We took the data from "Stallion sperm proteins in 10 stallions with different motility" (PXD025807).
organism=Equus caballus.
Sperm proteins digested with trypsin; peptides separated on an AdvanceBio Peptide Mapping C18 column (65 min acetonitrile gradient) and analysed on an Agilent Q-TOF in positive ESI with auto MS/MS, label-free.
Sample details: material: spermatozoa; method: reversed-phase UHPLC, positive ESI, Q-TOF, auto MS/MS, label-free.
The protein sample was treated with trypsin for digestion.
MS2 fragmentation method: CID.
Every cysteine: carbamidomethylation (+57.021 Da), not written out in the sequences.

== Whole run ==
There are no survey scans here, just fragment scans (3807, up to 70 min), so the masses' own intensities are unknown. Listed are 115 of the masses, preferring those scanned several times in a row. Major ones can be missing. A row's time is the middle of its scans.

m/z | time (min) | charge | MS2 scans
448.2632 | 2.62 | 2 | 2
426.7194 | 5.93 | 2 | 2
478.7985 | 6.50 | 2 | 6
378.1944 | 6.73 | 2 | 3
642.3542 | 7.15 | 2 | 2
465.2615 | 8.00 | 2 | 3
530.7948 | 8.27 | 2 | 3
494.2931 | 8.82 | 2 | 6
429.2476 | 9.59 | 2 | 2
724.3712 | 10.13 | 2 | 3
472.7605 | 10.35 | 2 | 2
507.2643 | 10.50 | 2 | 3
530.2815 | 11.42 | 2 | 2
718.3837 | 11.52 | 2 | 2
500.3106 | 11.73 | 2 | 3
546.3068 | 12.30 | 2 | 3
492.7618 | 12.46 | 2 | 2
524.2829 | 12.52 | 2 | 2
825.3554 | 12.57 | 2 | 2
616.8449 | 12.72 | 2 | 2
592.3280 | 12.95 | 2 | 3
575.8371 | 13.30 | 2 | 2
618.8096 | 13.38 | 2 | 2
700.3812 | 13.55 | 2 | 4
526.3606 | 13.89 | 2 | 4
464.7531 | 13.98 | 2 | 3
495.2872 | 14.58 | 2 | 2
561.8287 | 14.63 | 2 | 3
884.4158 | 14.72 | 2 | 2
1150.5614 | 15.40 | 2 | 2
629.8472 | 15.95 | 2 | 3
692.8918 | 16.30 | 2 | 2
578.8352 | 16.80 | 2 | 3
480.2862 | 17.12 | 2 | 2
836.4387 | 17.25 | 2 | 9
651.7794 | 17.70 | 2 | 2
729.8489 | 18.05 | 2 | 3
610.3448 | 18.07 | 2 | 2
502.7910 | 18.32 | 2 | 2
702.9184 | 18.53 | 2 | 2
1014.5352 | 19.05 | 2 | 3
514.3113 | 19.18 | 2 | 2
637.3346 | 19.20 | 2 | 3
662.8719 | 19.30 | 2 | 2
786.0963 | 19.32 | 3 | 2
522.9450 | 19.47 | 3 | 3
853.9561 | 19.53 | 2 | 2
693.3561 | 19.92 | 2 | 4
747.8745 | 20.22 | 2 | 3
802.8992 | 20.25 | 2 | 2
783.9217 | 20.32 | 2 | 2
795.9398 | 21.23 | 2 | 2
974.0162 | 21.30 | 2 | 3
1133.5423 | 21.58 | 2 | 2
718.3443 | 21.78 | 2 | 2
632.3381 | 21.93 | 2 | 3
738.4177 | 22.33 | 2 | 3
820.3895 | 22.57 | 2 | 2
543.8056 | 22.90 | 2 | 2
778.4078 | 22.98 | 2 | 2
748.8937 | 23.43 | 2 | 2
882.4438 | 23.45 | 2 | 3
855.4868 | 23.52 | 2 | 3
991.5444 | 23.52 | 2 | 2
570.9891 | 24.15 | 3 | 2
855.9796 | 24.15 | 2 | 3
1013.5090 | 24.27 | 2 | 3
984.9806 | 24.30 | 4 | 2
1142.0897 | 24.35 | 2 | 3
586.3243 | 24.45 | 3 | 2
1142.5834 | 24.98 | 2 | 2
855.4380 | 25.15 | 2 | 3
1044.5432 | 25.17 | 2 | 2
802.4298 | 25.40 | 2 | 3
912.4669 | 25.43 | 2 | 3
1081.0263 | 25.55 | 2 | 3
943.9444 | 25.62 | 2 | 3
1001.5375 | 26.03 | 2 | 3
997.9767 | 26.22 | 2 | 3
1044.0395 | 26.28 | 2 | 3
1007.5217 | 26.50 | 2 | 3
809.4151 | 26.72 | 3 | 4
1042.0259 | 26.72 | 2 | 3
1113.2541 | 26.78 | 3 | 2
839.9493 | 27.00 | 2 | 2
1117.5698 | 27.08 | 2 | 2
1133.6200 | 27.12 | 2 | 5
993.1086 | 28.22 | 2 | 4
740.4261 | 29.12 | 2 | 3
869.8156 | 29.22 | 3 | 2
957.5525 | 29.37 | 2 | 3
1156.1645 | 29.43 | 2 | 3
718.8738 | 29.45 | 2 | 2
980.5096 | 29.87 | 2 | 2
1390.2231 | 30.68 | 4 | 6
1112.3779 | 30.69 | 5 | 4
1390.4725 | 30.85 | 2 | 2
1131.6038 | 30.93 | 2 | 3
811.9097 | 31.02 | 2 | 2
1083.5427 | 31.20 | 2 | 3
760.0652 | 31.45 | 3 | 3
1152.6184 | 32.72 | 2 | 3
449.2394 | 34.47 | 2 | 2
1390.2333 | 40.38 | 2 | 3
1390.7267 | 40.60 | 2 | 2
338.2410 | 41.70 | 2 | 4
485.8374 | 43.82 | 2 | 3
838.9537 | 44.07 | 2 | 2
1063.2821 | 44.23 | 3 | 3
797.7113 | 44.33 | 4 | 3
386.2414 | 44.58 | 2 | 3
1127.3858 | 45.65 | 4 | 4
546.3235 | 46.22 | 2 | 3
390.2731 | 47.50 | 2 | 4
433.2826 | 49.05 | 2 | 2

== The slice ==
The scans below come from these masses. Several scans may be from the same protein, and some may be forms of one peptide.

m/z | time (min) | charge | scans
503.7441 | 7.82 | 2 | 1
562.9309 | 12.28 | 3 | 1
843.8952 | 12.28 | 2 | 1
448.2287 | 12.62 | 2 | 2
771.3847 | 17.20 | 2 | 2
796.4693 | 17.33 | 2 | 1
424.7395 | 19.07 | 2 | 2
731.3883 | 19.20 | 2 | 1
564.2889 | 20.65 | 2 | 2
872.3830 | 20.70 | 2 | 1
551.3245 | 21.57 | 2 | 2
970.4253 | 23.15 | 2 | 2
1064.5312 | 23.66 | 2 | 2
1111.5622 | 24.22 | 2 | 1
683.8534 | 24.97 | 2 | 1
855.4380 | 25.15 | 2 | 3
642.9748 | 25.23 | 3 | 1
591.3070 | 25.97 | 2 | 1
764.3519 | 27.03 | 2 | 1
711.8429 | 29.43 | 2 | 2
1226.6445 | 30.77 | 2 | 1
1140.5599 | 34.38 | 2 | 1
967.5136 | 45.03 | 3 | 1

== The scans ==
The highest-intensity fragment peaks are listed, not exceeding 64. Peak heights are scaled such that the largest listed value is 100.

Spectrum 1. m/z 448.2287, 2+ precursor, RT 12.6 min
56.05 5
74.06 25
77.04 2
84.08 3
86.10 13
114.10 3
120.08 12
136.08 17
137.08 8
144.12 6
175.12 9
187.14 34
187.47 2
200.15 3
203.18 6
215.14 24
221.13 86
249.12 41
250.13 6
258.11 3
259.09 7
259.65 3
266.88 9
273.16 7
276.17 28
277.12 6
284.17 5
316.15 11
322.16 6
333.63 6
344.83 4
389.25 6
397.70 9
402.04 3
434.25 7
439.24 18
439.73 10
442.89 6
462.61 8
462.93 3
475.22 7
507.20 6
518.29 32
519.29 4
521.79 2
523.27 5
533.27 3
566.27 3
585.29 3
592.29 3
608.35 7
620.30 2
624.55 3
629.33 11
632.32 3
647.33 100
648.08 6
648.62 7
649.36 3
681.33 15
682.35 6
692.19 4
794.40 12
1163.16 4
Rank 1: TFEEITR (99%)
From: Solute carrier family 2, facilitated glucose transporter member 3 (SLC2A3, A0A9L0RYT5)
Explained peaks: 74.06 [a1], 86.10 [imm L/I], 120.08 [imm F], 175.12 [y1], 187.14 [internal IT-CO], 215.14 [internal IT], 221.13 [a2], 249.12 [b2], 259.09 [internal EE], 259.65 [y4 2+], 276.17 [y2], 389.25 [y3], 397.70 [y6 2+], 507.20 [b4], 518.29 [y4], 629.33 [y5-H2O], 647.33 [y5], 794.40 [y6]

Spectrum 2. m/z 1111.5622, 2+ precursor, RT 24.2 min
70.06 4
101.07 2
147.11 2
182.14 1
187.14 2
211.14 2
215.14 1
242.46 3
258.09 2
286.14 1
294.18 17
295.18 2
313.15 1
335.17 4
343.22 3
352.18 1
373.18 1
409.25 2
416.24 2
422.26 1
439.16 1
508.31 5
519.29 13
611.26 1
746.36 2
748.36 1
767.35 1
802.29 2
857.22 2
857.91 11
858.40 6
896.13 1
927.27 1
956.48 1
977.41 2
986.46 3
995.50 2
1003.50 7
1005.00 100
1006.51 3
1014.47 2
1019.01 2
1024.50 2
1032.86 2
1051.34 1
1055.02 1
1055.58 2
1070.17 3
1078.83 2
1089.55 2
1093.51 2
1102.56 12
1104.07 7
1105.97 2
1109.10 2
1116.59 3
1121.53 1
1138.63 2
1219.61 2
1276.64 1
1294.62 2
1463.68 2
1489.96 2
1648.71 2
Rank 1: ITPPVPCGHFIGPGCLPQFK (99%)
From: Acrosin (ACR, F6ZRT9)
Explained peaks: 70.06 [imm P], 101.07 [imm Q], 147.11 [y1], 187.14 [a2], 215.14 [b2], 294.18 [y2], 409.25 [b4], 508.31 [b5], 519.29 [y4], 857.91 [y15 2+], 956.48 [b18-NH3 2+], 986.46 [y9-NH3], 1003.50 [y9], 1055.02 [y19 2+], 1102.56 [precursor-H2O 2+], 1116.59 [y10], 1219.61 [b11], 1276.64 [b12]

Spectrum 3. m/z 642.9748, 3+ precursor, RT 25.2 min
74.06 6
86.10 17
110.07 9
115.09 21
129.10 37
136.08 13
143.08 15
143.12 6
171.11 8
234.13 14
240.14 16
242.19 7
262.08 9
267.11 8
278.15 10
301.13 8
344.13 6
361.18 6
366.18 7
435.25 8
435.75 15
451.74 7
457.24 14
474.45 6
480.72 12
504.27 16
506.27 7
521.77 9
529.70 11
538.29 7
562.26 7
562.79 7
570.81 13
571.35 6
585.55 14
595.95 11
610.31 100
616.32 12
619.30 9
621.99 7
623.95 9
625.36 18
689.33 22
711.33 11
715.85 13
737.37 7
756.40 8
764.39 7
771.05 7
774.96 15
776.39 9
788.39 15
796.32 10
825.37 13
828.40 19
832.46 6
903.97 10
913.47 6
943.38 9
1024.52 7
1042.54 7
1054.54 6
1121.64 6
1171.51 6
Rank 1: AAEKGYS[Phospho]VGDLLHEVMK (98%)
From: A-kinase anchoring protein 4 (AKAP4, F6Y5Z4)
Explained peaks: 74.06 [y1 2+], 86.10 [imm L/I], 110.07 [imm H], 115.09 [a2], 129.10 [y1-H2O], 136.08 [imm Y], 143.08 [b2], 267.11 [internal HE], 278.15 [y2], 366.18 [internal HEV], 435.25 [y7 2+], 457.24 [b5], 480.72 [b10-H3PO4 2+], 506.27 [y4], 570.81 [y10 2+], 610.31 [precursor-H3PO4 3+], 689.33 [b7-H3PO4], 711.33 [b13 2+], 756.40 [y6], 776.39 [b15-H3PO4 2+], 788.39 [b8-H3PO4], 825.37 [b15 2+], 828.40 [y14 2+], 943.38 [b9], 1024.52 [y9-NH3], 1171.51 [b11]

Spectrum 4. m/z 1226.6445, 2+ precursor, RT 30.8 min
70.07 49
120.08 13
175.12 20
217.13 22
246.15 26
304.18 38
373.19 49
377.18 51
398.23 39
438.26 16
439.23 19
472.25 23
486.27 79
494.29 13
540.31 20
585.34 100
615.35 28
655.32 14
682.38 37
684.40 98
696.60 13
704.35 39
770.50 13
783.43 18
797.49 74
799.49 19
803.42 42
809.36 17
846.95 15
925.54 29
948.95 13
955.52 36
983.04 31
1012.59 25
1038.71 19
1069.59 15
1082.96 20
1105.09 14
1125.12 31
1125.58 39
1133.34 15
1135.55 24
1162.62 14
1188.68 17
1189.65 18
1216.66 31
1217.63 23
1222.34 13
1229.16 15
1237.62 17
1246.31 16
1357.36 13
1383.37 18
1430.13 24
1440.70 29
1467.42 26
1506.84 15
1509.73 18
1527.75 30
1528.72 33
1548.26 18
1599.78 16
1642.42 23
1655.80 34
Rank 1: PFQLVVLGASGFTGQFVTEEVAR (99%)
From: Saccharopine dehydrogenase-like oxidoreductase (SCCPDH, F6VHF2)
Explained peaks: 70.07 [imm P], 120.08 [imm F], 175.12 [y1], 217.13 [a2], 246.15 [y2], 373.19 [b3], 486.27 [b4], 585.34 [b5], 684.40 [b6], 704.35 [y6], 797.49 [b7], 803.42 [y7], 925.54 [b9], 1012.59 [b10], 1069.59 [b11], 1135.55 [y10], 1188.68 [a12], 1216.66 [b12], 1217.63 [precursor-H2O 2+], 1440.70 [y13], 1509.73 [y14-H2O], 1527.75 [y14], 1655.80 [y16]

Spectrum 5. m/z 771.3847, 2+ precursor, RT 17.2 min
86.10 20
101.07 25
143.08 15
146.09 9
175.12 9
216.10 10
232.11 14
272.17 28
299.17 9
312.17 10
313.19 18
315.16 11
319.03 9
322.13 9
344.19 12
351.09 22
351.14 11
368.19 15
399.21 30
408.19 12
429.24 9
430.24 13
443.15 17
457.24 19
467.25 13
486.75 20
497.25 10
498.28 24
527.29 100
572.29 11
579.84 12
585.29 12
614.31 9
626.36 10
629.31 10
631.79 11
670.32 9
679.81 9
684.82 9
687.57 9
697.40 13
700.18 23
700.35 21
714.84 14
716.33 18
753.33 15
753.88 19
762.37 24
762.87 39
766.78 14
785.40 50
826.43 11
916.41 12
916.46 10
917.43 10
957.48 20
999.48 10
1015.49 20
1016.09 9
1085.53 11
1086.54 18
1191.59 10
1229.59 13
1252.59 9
Rank 1: AASGGLQMEAVPSAPR (90%)
From: IQ domain-containing protein N (A0A9L0S995)
Explained peaks: 86.10 [imm L/I], 101.07 [imm Q], 143.08 [b2], 175.12 [y1], 272.17 [y2], 299.17 [internal GLQ], 429.24 [a6], 430.24 [y4], 457.24 [b6], 527.29 [y5], 585.29 [b7], 626.36 [y6], 697.40 [y7], 700.35 [y14 2+], 716.33 [b8], 762.37 [precursor-H2O 2+], 762.87 [precursor-NH3 2+], 826.43 [y8], 916.41 [b10], 957.48 [y9], 1015.49 [b11], 1085.53 [y10], 1252.59 [b14-H2O]
Likely interfering peptide: LAQSNGWGVMVSHR (2+, m/z 771.38): 312.17 [y2], 313.19 [b3], 399.21 [y3], 498.28 [y4], 629.31 [y5], 785.40 [y7]

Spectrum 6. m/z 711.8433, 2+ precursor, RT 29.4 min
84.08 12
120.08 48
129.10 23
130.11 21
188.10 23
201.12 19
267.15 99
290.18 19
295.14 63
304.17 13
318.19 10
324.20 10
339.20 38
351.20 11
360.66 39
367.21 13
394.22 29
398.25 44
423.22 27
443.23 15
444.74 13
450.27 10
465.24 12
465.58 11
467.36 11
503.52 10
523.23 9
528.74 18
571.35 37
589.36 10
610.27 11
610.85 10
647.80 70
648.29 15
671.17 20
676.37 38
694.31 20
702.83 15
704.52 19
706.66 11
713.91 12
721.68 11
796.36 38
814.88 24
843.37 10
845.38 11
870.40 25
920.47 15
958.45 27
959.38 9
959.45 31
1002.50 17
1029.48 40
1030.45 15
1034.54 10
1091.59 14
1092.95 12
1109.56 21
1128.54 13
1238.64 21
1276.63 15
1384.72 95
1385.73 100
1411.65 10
Rank 1: unassigned

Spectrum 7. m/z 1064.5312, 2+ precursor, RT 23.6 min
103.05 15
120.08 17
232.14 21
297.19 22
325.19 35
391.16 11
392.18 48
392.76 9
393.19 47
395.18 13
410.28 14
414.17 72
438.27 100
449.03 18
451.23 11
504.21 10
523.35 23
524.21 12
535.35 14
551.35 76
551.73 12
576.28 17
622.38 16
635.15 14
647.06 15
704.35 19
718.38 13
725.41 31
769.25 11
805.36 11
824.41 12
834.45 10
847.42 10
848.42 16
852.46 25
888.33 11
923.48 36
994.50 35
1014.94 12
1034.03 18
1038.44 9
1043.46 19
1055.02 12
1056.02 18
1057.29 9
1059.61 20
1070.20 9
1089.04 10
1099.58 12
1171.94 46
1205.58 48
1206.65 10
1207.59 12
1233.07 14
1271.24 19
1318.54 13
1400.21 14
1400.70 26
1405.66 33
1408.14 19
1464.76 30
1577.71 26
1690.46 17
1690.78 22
Rank 1: PGGLLLGDEAPNFEANTTVGR (99%)
From: Peroxiredoxin-6 (PRDX6, F7AXI9)
Explained peaks: 120.08 [imm F], 232.14 [y2], 297.19 [a4], 325.19 [b4], 391.16 [internal NFE], 410.28 [a5], 438.27 [b5], 523.35 [a6], 551.35 [b6], 718.38 [y7], 834.45 [b9-H2O], 847.42 [y8], 852.46 [b9], 923.48 [b10], 994.50 [y9], 1056.02 [precursor-NH3 2+], 1205.58 [y11], 1405.66 [y13], 1577.71 [y15], 1690.78 [y16]

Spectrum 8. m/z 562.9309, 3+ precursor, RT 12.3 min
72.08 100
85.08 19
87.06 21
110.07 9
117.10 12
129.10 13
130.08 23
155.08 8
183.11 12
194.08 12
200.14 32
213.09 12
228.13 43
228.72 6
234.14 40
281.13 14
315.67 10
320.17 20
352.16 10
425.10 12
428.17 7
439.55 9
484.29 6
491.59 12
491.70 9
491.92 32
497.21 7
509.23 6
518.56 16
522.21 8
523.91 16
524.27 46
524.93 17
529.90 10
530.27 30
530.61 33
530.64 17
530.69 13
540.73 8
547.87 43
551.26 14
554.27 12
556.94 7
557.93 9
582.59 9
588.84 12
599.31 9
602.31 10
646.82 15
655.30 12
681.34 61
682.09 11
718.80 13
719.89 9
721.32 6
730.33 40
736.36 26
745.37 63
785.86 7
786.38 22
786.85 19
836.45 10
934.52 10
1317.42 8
Rank 1: VQS[Phospho]QETVHVDLHSK (80%); alternatively VQSQET[Phospho]VHVDLHSK (15%)
These differ only in where the modification sits.
From: Calcium-binding tyrosine phosphorylation-regulated protein (CABYR, A0A3Q2H8I8)
Explained peaks under the best match: 72.08 [imm V], 110.07 [imm H], 129.10 [y1-H2O], 130.08 [y1-NH3], 200.14 [a2], 228.13 [b2], 234.14 [y2], 484.29 [y4], 530.27 [precursor-H3PO4 3+], 599.31 [y5], 646.82 [y11 2+], 655.30 [b6-H3PO4], 681.34 [y12-H3PO4 2+], 718.80 [b12-NH3 2+], 721.32 [y12-H2O 2+], 730.33 [y12 2+], 745.37 [y13-H3PO4 2+], 785.86 [y13-NH3 2+], 934.52 [y8]

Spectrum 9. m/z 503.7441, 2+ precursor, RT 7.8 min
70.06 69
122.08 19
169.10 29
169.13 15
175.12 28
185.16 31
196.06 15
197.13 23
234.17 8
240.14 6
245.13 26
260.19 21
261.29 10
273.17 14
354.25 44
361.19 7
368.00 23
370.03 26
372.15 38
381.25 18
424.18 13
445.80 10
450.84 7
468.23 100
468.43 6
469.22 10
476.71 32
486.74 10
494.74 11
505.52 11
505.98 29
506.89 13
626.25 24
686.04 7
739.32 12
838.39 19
Rank 1: no peptide assigned

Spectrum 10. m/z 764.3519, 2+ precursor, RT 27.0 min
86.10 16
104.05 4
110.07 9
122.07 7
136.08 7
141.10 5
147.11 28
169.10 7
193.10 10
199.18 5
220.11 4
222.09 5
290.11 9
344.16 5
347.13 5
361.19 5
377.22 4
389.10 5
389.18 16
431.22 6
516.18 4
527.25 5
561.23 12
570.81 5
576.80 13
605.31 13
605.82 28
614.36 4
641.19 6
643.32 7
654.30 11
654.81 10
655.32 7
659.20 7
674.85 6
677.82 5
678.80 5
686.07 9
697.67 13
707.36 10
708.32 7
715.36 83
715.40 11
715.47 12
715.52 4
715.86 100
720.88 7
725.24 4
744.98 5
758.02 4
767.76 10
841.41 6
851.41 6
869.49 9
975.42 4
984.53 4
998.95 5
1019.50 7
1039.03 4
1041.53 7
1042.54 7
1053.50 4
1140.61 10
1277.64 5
Rank 1: GYS[Phospho]VGDLLHEVMK (99%)
From: A-kinase anchoring protein 4 (AKAP4, F6Y5Z4)
Explained peaks: 86.10 [imm L/I], 104.05 [imm M], 110.07 [imm H], 136.08 [imm Y], 147.11 [y1], 193.10 [a2], 290.11 [b3-H3PO4], 377.22 [y3], 389.18 [b4-H3PO4], 527.25 [b10-H3PO4 2+], 561.23 [b6-H3PO4], 570.81 [y10 2+], 576.80 [b11-H3PO4 2+], 605.31 [y11-H3PO4 2+], 641.19 [b6-H2O], 643.32 [y5], 654.30 [y11 2+], 659.20 [b6], 715.36 [precursor-H3PO4 2+], 869.49 [y7], 984.53 [y8], 1041.53 [y9], 1042.54 [y9 13C], 1053.50 [b10-H3PO4], 1140.61 [y10]

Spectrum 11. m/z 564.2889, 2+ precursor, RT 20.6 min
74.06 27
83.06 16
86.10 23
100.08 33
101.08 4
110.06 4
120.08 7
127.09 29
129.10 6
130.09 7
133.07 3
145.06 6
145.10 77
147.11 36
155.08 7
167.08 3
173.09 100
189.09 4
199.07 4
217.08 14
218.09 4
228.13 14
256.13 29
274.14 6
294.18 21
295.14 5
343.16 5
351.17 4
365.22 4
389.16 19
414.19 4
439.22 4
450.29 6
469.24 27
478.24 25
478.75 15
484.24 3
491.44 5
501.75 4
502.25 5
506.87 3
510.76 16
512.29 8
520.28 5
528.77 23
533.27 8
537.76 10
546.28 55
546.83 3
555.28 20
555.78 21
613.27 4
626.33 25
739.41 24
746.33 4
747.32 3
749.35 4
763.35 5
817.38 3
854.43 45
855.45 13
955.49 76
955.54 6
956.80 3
Rank 1: ATTDLNFAFK (99%)
From: Equatorin (A0A9L0TDE5)
Explained peaks: 74.06 [imm T], 86.10 [imm L/I], 120.08 [imm F], 129.10 [y1-H2O], 130.09 [y1-NH3], 145.10 [a2], 147.11 [y1], 155.08 [b2-H2O], 173.09 [b2], 199.07 [internal TD-H2O], 217.08 [internal TD], 228.13 [internal LN], 256.13 [b3-H2O], 274.14 [b3], 294.18 [y2], 343.16 [internal DLN], 365.22 [y3], 389.16 [b4], 469.24 [y8-H2O 2+], 478.24 [y8 2+], 484.24 [b5-H2O], 502.25 [b5], 512.29 [y4], 528.77 [y9 2+], 555.28 [precursor-H2O 2+], 555.78 [precursor-H2O 2+ 13C], 626.33 [y5], 739.41 [y6], 746.33 [b7-NH3], 763.35 [b7], 817.38 [b8-NH3], 854.43 [y7], 955.49 [y8]

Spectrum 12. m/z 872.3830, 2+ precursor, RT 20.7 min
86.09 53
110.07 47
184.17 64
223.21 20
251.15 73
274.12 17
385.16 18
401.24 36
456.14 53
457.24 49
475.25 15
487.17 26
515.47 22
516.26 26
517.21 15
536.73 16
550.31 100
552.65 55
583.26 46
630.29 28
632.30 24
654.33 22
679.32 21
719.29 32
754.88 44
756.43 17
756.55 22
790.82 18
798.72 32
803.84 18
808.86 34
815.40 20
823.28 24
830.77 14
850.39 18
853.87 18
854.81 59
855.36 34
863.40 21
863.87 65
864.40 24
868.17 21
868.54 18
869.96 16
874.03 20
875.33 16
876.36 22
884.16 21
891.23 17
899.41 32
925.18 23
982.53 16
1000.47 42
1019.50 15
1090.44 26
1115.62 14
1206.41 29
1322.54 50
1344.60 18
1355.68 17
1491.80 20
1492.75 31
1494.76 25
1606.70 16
Rank 1: HLATCPLCDFCSLK and a sodium ion in place of a proton (+21.982 Da), position not fixed by the fragments (35%)
From: Acrosin-binding protein (ACRBP, A0A9L0R2I4), if the peptide is right
Explained peaks: 110.07 [imm H], 251.15 [b2], 583.26 [b5], 654.33 [y5], 863.87 [precursor-NH3 2+], 1090.44 [b9], 1606.70 [y13]

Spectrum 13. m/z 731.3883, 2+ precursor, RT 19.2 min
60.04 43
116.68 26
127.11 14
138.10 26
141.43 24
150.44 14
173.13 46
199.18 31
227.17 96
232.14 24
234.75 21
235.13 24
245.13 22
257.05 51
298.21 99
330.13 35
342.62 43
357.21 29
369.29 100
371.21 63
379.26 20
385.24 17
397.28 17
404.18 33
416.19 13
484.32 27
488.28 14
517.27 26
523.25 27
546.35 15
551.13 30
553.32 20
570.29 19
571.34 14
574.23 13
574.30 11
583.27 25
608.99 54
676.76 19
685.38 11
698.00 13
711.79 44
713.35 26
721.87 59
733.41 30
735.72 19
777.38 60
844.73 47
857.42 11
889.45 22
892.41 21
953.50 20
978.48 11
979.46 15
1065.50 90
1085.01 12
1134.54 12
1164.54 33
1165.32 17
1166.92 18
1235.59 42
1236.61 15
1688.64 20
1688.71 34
Rank 1: LLAVSSNPYLGDGR (99%)
From: Maestro heat like repeat family member 1 (MROH1, A0A9L0QY36)
Explained peaks: 199.18 [a2], 227.17 [b2], 232.14 [y2], 298.21 [b3], 379.26 [b4-H2O], 397.28 [b4], 404.18 [y4], 484.32 [b5], 517.27 [y5], 553.32 [b6-H2O], 571.34 [b6], 685.38 [b7], 777.38 [y7], 978.48 [y9], 1065.50 [y10], 1164.54 [y11], 1235.59 [y12]

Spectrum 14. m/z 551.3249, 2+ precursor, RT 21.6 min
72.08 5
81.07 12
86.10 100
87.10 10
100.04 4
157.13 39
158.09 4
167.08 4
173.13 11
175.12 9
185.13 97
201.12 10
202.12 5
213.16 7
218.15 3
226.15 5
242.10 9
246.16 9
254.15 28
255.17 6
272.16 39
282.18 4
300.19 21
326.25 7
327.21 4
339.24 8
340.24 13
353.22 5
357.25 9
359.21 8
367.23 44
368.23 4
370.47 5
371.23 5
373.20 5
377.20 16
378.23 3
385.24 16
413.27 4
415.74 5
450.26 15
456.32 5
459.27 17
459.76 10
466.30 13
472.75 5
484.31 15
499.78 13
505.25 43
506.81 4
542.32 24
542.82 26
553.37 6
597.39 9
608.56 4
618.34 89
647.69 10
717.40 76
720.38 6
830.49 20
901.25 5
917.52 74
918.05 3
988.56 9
Rank 1: LASLVIQMAR (99%)
From: A-kinase anchoring protein 4 (AKAP4, F6Y5Z4)
Explained peaks: 72.08 [imm V], 86.10 [imm L/I], 87.10 [imm L/I 13C], 157.13 [a2], 158.09 [y1-NH3], 173.13 [internal SL-CO], 175.12 [y1], 185.13 [b2], 201.12 [internal SL], 213.16 [internal LV], 246.16 [y2], 254.15 [b3-H2O], 272.16 [b3], 282.18 [internal SLV-H2O], 300.19 [internal SLV], 326.25 [internal LVI], 357.25 [a4], 359.21 [y6 2+], 367.23 [b4-H2O], 371.23 [internal ASLV], 377.20 [y3], 385.24 [b4], 413.27 [internal SLVI], 415.74 [y7 2+], 450.26 [y8-H2O 2+], 456.32 [a5], 459.27 [y8 2+], 466.30 [b5-H2O], 484.31 [b5], 505.25 [y4], 542.32 [precursor-H2O 2+], 542.82 [precursor-H2O 2+ 13C], 597.39 [b6], 618.34 [y5], 717.40 [y6], 830.49 [y7], 917.52 [y8], 988.56 [y9]

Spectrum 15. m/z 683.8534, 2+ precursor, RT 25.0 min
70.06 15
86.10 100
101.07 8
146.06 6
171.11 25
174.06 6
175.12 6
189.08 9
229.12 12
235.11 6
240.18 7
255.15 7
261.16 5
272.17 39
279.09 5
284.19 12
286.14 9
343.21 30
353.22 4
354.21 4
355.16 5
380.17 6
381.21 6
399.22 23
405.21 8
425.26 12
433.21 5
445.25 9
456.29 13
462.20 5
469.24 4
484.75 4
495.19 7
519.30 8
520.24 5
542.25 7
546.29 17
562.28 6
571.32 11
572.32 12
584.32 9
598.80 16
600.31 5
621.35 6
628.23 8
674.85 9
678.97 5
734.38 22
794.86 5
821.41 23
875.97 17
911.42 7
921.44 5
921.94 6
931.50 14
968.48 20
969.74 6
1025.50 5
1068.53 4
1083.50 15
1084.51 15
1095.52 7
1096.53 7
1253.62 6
Rank 1: LGLDFSYDLAPR (99%)
From: Phospholipase B-like (PLBD1, A0A9L0S1D6)
Explained peaks: 70.06 [imm P], 86.10 [imm L/I], 171.11 [b2], 175.12 [y1], 229.12 [internal LD], 235.11 [internal FS], 255.15 [y2-NH3], 272.17 [y2], 279.09 [internal YD], 284.19 [b3], 286.14 [internal GLD], 343.21 [y3], 381.21 [b4-H2O], 399.22 [b4], 433.21 [internal GLDF], 456.29 [y4], 484.75 [y8 2+], 542.25 [y9 2+], 546.29 [b5], 571.32 [y5], 598.80 [y10 2+], 674.85 [precursor-H2O 2+], 734.38 [y6], 821.41 [y7], 911.42 [b8], 968.48 [y8], 1083.50 [y9], 1095.52 [b10], 1096.53 [b10 13C], 1253.62 [y11]

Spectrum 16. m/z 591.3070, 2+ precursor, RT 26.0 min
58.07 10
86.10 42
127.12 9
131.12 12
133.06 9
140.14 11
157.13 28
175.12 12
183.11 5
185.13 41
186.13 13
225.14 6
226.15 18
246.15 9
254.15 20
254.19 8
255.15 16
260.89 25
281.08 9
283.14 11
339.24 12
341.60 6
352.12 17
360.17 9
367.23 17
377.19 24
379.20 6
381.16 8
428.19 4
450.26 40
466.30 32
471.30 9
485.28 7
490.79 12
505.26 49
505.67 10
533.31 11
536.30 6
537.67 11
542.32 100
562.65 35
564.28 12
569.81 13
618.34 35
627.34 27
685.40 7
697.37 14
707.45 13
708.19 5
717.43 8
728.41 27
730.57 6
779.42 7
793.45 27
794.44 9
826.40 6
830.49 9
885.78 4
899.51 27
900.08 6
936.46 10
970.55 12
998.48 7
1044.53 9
Relative to scan 14, the neutral mass is about 79.96 Da heavier. The peaks in common include that scan's b2, y1, y2, y3, y4, y5 and y7. Moved by the same mass: that scan's b3 to 352.12, b5 to 564.28.
Rank 1: LAS[Phospho]LVIQMAR (99%)
From: A-kinase anchoring protein 4 (AKAP4, F6Y5Z4)
Explained peaks: 86.10 [imm L/I], 157.13 [a2], 175.12 [y1], 185.13 [b2], 246.15 [y2], 254.15 [b3-H3PO4], 352.12 [b3], 360.17 [y3-NH3], 367.23 [b4-H3PO4], 377.19 [y3], 450.26 [y8-H3PO4 2+], 466.30 [b5-H3PO4], 505.26 [y4], 542.32 [precursor-H3PO4 2+], 564.28 [b5], 618.34 [y5], 707.45 [b7-H3PO4], 830.49 [y7], 899.51 [y8-H3PO4], 936.46 [b8], 970.55 [y9-H3PO4]

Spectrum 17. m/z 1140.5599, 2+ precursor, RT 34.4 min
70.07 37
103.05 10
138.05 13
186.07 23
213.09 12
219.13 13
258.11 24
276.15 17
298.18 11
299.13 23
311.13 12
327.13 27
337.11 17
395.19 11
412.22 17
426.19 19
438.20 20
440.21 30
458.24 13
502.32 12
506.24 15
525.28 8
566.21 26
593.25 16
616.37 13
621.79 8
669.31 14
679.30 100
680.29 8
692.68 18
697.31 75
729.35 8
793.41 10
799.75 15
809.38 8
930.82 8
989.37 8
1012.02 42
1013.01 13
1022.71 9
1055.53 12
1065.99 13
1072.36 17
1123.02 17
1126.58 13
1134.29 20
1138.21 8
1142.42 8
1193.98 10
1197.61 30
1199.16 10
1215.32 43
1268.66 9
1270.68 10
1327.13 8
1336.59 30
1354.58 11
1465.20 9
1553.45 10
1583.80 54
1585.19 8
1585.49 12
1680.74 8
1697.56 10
Rank 1: EQPDNIPAFAAAYFENLLEK (90%)
From: Sperm surface protein Sp17 (SPA17, F6U860)
Explained peaks: 70.07 [imm P], 213.09 [internal PD], 258.11 [b2], 276.15 [y2], 327.13 [internal PDN], 458.24 [internal PAFAA], 502.32 [y4], 566.21 [b5-H2O], 616.37 [y5], 679.30 [b6-H2O], 680.29 [b6-NH3], 697.31 [b6], 1012.02 [y18 2+], 1055.53 [y8], 1126.58 [y9], 1197.61 [y10], 1268.66 [y11], 1583.80 [y14]

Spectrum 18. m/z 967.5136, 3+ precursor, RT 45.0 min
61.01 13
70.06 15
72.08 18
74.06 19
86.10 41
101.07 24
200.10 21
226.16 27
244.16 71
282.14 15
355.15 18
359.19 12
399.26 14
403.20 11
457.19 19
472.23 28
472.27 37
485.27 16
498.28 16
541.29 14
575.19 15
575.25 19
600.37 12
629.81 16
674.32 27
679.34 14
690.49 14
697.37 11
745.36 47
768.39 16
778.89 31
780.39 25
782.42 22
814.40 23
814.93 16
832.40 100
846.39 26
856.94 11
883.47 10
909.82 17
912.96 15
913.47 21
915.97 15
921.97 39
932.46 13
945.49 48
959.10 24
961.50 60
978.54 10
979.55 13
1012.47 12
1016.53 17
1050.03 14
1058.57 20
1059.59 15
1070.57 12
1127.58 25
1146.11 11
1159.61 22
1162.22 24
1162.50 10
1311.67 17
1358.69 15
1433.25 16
Rank 1: no peptide assigned

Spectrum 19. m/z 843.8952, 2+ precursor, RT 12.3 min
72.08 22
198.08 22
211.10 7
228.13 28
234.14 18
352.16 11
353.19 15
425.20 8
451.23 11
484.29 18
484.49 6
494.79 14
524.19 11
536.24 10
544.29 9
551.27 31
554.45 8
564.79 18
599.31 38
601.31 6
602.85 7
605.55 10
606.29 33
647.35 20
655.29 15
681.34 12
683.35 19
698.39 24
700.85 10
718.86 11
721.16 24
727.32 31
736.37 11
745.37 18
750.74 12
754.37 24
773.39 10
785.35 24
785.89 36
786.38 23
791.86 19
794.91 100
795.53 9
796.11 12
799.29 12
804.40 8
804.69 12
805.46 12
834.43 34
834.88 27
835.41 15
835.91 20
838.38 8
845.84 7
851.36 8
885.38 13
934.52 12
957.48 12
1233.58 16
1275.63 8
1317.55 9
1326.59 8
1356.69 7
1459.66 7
Rank 1: VQS[Phospho]QETVHVDLHSK (80%); alternatively VQSQET[Phospho]VHVDLHSK (15%)
These differ only in where the modification sits.
From: Calcium-binding tyrosine phosphorylation-regulated protein (CABYR, A0A3Q2H8I8)
Explained peaks under the best match: 72.08 [imm V], 211.10 [b2-NH3], 228.13 [b2], 234.14 [y2], 353.19 [y3-H2O], 451.23 [internal VHVD], 484.29 [y4], 536.24 [b9-NH3 2+], 599.31 [y5], 655.29 [b6-H3PO4], 681.34 [y12-H3PO4 2+], 698.39 [y6], 727.32 [b12 2+], 745.37 [y13-H3PO4 2+], 754.37 [b7-H3PO4], 785.35 [y13-H2O 2+], 794.91 [precursor-H3PO4 2+], 834.88 [precursor-H2O 2+], 934.52 [y8], 1275.63 [y11-NH3], 1459.66 [y12]

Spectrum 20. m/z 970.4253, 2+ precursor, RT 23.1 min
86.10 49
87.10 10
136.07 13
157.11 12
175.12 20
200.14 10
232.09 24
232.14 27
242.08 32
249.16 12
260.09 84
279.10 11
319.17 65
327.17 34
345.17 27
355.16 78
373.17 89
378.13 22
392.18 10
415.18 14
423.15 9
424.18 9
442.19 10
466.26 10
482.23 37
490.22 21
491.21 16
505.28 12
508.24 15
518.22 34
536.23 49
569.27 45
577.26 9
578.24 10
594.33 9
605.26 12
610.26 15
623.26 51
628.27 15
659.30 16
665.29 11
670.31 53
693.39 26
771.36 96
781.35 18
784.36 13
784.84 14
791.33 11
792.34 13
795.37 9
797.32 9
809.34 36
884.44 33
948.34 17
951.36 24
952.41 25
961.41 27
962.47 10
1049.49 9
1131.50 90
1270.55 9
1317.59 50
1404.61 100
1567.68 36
Rank 1: DGSLYSWCSLTTSYSGR (99%)
From: Fibronectin type-II domain-containing protein (A0A3Q2I063)
Explained peaks: 86.10 [imm L/I], 136.07 [imm Y], 157.11 [y1-H2O], 175.12 [y1], 232.09 [a3], 232.14 [y2], 242.08 [b3-H2O], 260.09 [b3], 319.17 [y3], 345.17 [a4], 355.16 [b4-H2O], 373.17 [b4], 482.23 [y4], 508.24 [a5], 518.22 [b5-H2O], 536.23 [b5], 569.27 [y5], 605.26 [b6-H2O], 623.26 [b6], 659.30 [y11 2+], 670.31 [y6], 771.36 [y7], 781.35 [a7], 791.33 [b7-H2O], 809.34 [b7], 884.44 [y8], 951.36 [b8-H2O], 1131.50 [y10], 1270.55 [b11], 1317.59 [y11], 1404.61 [y12], 1567.68 [y13]

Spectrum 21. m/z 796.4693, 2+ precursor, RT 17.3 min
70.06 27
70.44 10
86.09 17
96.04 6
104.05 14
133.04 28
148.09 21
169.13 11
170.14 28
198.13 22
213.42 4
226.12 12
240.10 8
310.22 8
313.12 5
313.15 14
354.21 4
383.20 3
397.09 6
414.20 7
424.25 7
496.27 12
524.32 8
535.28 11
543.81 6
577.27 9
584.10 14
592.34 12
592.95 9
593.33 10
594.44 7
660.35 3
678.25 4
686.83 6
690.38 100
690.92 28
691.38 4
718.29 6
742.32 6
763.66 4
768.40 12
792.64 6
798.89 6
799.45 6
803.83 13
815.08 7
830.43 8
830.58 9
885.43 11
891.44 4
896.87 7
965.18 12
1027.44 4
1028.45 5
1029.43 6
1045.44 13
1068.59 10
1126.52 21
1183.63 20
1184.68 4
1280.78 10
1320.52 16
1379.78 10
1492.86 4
Rank 1: VLPVPQKAVPYPQR (50%)
From: Beta-casein (CSN2, P02666, Bos taurus), a common contaminant, if the peptide is right
Explained peaks: 70.06 [imm P], 310.22 [b3], 354.21 [internal PQK], 383.20 [y3-NH3], 524.32 [internal PQKAV], 543.81 [y9 2+], 592.34 [y10 2+], 660.35 [y5], 690.38 [y12 2+], 1379.78 [y12], 1492.86 [y13]

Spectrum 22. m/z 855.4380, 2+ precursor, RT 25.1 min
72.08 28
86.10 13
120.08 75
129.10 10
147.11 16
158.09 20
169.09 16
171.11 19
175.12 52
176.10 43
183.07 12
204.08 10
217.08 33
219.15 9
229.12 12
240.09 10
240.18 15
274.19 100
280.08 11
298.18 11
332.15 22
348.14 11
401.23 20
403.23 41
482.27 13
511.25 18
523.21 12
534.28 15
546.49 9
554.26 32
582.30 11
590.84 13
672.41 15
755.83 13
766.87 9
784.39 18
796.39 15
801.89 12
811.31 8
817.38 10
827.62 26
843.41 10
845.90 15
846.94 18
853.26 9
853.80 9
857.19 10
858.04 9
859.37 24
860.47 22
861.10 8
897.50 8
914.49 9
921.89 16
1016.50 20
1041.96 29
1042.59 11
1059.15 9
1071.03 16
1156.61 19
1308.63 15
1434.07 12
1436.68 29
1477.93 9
Rank 1: unassigned

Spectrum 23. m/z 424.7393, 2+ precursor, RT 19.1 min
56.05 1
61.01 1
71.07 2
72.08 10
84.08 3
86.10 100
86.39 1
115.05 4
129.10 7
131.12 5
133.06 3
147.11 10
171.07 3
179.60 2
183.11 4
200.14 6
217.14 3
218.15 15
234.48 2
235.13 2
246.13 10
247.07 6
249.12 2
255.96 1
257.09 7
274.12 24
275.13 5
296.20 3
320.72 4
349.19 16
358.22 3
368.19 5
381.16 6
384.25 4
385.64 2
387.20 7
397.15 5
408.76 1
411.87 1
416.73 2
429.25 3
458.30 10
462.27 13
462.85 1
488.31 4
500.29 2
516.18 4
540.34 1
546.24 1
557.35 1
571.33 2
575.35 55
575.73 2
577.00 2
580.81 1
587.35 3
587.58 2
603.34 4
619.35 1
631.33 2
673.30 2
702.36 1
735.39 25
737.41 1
Rank 1: LCLIMAK (99%)
From: a variant or close relative of A-kinase anchoring protein 4 (AKAP4, F6Y5Z4)
Explained peaks: 84.08 [imm K-NH3], 86.10 [imm L/I], 129.10 [y1-H2O], 147.11 [y1], 200.14 [y2-H2O], 218.15 [y2], 246.13 [a2], 274.12 [b2], 349.19 [y3], 368.19 [y6 2+], 387.20 [b3], 429.25 [internal LIMA], 462.27 [y4], 500.29 [b4], 575.35 [y5], 631.33 [b5], 702.36 [b6], 735.39 [y6]

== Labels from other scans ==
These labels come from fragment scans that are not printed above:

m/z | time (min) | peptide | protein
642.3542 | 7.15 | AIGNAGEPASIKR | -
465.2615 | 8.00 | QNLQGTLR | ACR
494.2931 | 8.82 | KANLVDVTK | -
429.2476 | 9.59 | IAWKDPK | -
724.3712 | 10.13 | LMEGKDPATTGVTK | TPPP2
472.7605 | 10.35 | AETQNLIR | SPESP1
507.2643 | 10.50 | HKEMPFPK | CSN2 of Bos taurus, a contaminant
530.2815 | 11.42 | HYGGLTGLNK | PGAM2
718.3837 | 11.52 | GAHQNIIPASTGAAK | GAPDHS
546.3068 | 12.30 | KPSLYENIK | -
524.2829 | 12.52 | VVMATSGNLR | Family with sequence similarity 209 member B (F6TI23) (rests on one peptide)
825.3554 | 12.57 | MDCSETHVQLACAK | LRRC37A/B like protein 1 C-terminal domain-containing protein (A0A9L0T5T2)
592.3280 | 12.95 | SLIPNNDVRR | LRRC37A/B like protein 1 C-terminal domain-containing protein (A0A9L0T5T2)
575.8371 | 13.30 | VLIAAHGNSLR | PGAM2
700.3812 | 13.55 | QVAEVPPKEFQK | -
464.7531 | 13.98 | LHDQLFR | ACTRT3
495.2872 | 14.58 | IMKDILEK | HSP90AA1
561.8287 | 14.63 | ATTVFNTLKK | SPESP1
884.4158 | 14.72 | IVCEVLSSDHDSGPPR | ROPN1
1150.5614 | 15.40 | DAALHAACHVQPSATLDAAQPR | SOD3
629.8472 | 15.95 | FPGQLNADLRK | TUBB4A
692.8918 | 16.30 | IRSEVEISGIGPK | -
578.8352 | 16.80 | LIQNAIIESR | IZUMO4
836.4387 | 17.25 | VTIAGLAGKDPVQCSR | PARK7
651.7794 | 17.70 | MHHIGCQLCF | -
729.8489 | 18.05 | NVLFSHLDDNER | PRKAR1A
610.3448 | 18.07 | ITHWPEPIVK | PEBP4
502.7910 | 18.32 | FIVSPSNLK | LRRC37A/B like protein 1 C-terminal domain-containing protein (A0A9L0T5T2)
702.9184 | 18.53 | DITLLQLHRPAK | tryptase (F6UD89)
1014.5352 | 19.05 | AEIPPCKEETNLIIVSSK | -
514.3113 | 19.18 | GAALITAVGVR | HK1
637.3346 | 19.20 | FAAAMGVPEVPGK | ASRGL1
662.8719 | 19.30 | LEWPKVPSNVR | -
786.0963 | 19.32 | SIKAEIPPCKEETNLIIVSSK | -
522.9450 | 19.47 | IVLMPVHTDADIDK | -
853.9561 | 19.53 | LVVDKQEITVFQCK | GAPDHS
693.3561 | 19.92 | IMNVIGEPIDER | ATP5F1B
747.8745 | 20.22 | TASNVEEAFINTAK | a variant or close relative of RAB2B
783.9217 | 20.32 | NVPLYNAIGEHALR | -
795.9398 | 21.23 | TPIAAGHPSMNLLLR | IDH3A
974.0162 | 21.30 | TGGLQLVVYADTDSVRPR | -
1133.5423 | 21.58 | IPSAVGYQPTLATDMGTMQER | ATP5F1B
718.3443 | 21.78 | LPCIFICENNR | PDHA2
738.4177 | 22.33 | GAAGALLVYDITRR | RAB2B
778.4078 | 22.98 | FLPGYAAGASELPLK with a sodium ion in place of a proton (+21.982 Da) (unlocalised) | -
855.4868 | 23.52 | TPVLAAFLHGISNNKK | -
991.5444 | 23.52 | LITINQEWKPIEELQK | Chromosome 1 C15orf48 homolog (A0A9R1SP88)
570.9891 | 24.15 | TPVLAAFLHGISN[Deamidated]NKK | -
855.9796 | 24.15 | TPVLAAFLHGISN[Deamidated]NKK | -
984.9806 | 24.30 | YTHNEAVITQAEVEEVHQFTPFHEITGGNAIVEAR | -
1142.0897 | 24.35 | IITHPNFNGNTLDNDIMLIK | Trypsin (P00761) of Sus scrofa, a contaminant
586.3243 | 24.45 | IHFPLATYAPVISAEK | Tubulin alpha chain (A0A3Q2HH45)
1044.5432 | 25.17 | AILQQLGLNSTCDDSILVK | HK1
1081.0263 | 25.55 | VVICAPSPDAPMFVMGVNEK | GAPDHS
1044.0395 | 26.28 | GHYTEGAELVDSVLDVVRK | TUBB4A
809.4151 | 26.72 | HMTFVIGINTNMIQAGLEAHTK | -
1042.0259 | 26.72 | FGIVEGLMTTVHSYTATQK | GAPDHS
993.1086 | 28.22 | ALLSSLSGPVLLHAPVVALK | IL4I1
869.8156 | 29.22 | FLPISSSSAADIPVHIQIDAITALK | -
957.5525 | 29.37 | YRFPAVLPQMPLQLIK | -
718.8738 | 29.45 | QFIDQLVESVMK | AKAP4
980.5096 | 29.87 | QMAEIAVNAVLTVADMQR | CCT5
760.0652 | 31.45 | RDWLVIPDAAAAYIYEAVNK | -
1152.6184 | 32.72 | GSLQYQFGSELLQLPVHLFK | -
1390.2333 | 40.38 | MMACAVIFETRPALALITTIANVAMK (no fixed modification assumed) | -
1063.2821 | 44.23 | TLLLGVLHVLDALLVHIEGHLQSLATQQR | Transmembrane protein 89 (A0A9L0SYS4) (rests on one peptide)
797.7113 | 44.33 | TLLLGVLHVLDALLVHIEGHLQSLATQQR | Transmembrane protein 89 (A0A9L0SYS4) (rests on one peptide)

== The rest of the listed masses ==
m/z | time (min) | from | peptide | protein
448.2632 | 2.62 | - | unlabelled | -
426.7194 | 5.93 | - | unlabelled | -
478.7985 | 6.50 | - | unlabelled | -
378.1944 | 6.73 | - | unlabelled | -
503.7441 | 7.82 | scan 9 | unlabelled | -
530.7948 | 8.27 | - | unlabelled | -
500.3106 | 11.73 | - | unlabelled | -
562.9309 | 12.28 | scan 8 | VQS[Phospho]QETVHVDLHSK (site uncertain) | CABYR
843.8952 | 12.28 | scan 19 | VQS[Phospho]QETVHVDLHSK (site uncertain) | CABYR
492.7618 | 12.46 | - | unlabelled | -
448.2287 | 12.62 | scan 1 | TFEEITR | SLC2A3
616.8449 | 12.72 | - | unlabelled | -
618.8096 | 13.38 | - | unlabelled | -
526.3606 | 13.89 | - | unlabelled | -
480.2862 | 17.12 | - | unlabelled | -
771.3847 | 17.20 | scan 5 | AASGGLQMEAVPSAPR | IQ domain-containing protein N (A0A9L0S995)
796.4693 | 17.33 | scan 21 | VLPVPQKAVPYPQR (uncertain) | CSN2 of Bos taurus, a contaminant, if the peptide is right
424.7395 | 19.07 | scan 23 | LCLIMAK | a variant or close relative of AKAP4
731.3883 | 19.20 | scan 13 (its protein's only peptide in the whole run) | LLAVSSNPYLGDGR | MROH1 (rests on one peptide)
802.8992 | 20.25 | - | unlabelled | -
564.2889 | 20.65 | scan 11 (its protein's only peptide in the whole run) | ATTDLNFAFK | Equatorin (A0A9L0TDE5) (rests on one peptide)
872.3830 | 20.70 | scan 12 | HLATCPLCDFCSLK, carrying a sodium ion in place of a proton (+21.982 Da) at an undetermined site (only a guess) | ACRBP, if the peptide is right
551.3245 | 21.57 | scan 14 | LASLVIQMAR | AKAP4
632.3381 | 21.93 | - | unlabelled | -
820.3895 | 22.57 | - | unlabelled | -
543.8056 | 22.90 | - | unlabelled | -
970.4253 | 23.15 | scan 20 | DGSLYSWCSLTTSYSGR | Fibronectin type-II domain-containing protein (A0A3Q2I063)
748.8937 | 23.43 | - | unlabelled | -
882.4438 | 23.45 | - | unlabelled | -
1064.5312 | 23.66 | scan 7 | PGGLLLGDEAPNFEANTTVGR | PRDX6
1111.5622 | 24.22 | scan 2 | ITPPVPCGHFIGPGCLPQFK | ACR
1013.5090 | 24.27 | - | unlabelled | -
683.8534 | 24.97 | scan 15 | LGLDFSYDLAPR | PLBD1
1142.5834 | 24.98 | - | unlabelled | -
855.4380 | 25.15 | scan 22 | unlabelled | -
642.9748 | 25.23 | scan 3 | AAEKGYS[Phospho]VGDLLHEVMK | AKAP4
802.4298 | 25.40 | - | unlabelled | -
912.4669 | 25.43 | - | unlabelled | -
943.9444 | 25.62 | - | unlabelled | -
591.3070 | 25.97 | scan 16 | LAS[Phospho]LVIQMAR | AKAP4
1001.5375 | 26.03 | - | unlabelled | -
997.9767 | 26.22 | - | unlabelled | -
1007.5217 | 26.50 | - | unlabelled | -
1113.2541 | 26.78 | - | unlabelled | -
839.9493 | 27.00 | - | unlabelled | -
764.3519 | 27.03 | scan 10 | GYS[Phospho]VGDLLHEVMK | AKAP4
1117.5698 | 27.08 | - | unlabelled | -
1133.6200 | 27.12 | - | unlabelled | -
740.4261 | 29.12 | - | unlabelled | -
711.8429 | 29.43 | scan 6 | unlabelled | -
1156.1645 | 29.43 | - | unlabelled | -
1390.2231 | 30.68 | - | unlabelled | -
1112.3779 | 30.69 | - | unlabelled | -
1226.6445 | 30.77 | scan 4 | PFQLVVLGASGFTGQFVTEEVAR | SCCPDH
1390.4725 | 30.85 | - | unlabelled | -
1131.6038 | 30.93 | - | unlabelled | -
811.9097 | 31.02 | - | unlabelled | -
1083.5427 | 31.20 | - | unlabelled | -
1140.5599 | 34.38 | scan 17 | EQPDNIPAFAAAYFENLLEK | SPA17
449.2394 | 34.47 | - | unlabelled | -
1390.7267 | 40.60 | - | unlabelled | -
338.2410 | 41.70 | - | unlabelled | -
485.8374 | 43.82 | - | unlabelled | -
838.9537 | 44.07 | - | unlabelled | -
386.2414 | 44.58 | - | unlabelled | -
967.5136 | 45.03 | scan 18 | unlabelled | -
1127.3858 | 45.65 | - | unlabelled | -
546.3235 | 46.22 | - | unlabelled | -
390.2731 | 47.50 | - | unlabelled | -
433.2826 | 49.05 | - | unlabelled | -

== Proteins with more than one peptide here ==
- Scans 3, 10, 14, 16 and 23: 4 peptides of A-kinase anchoring protein 4 (AKAP4, F6Y5Z4) or of its close relatives.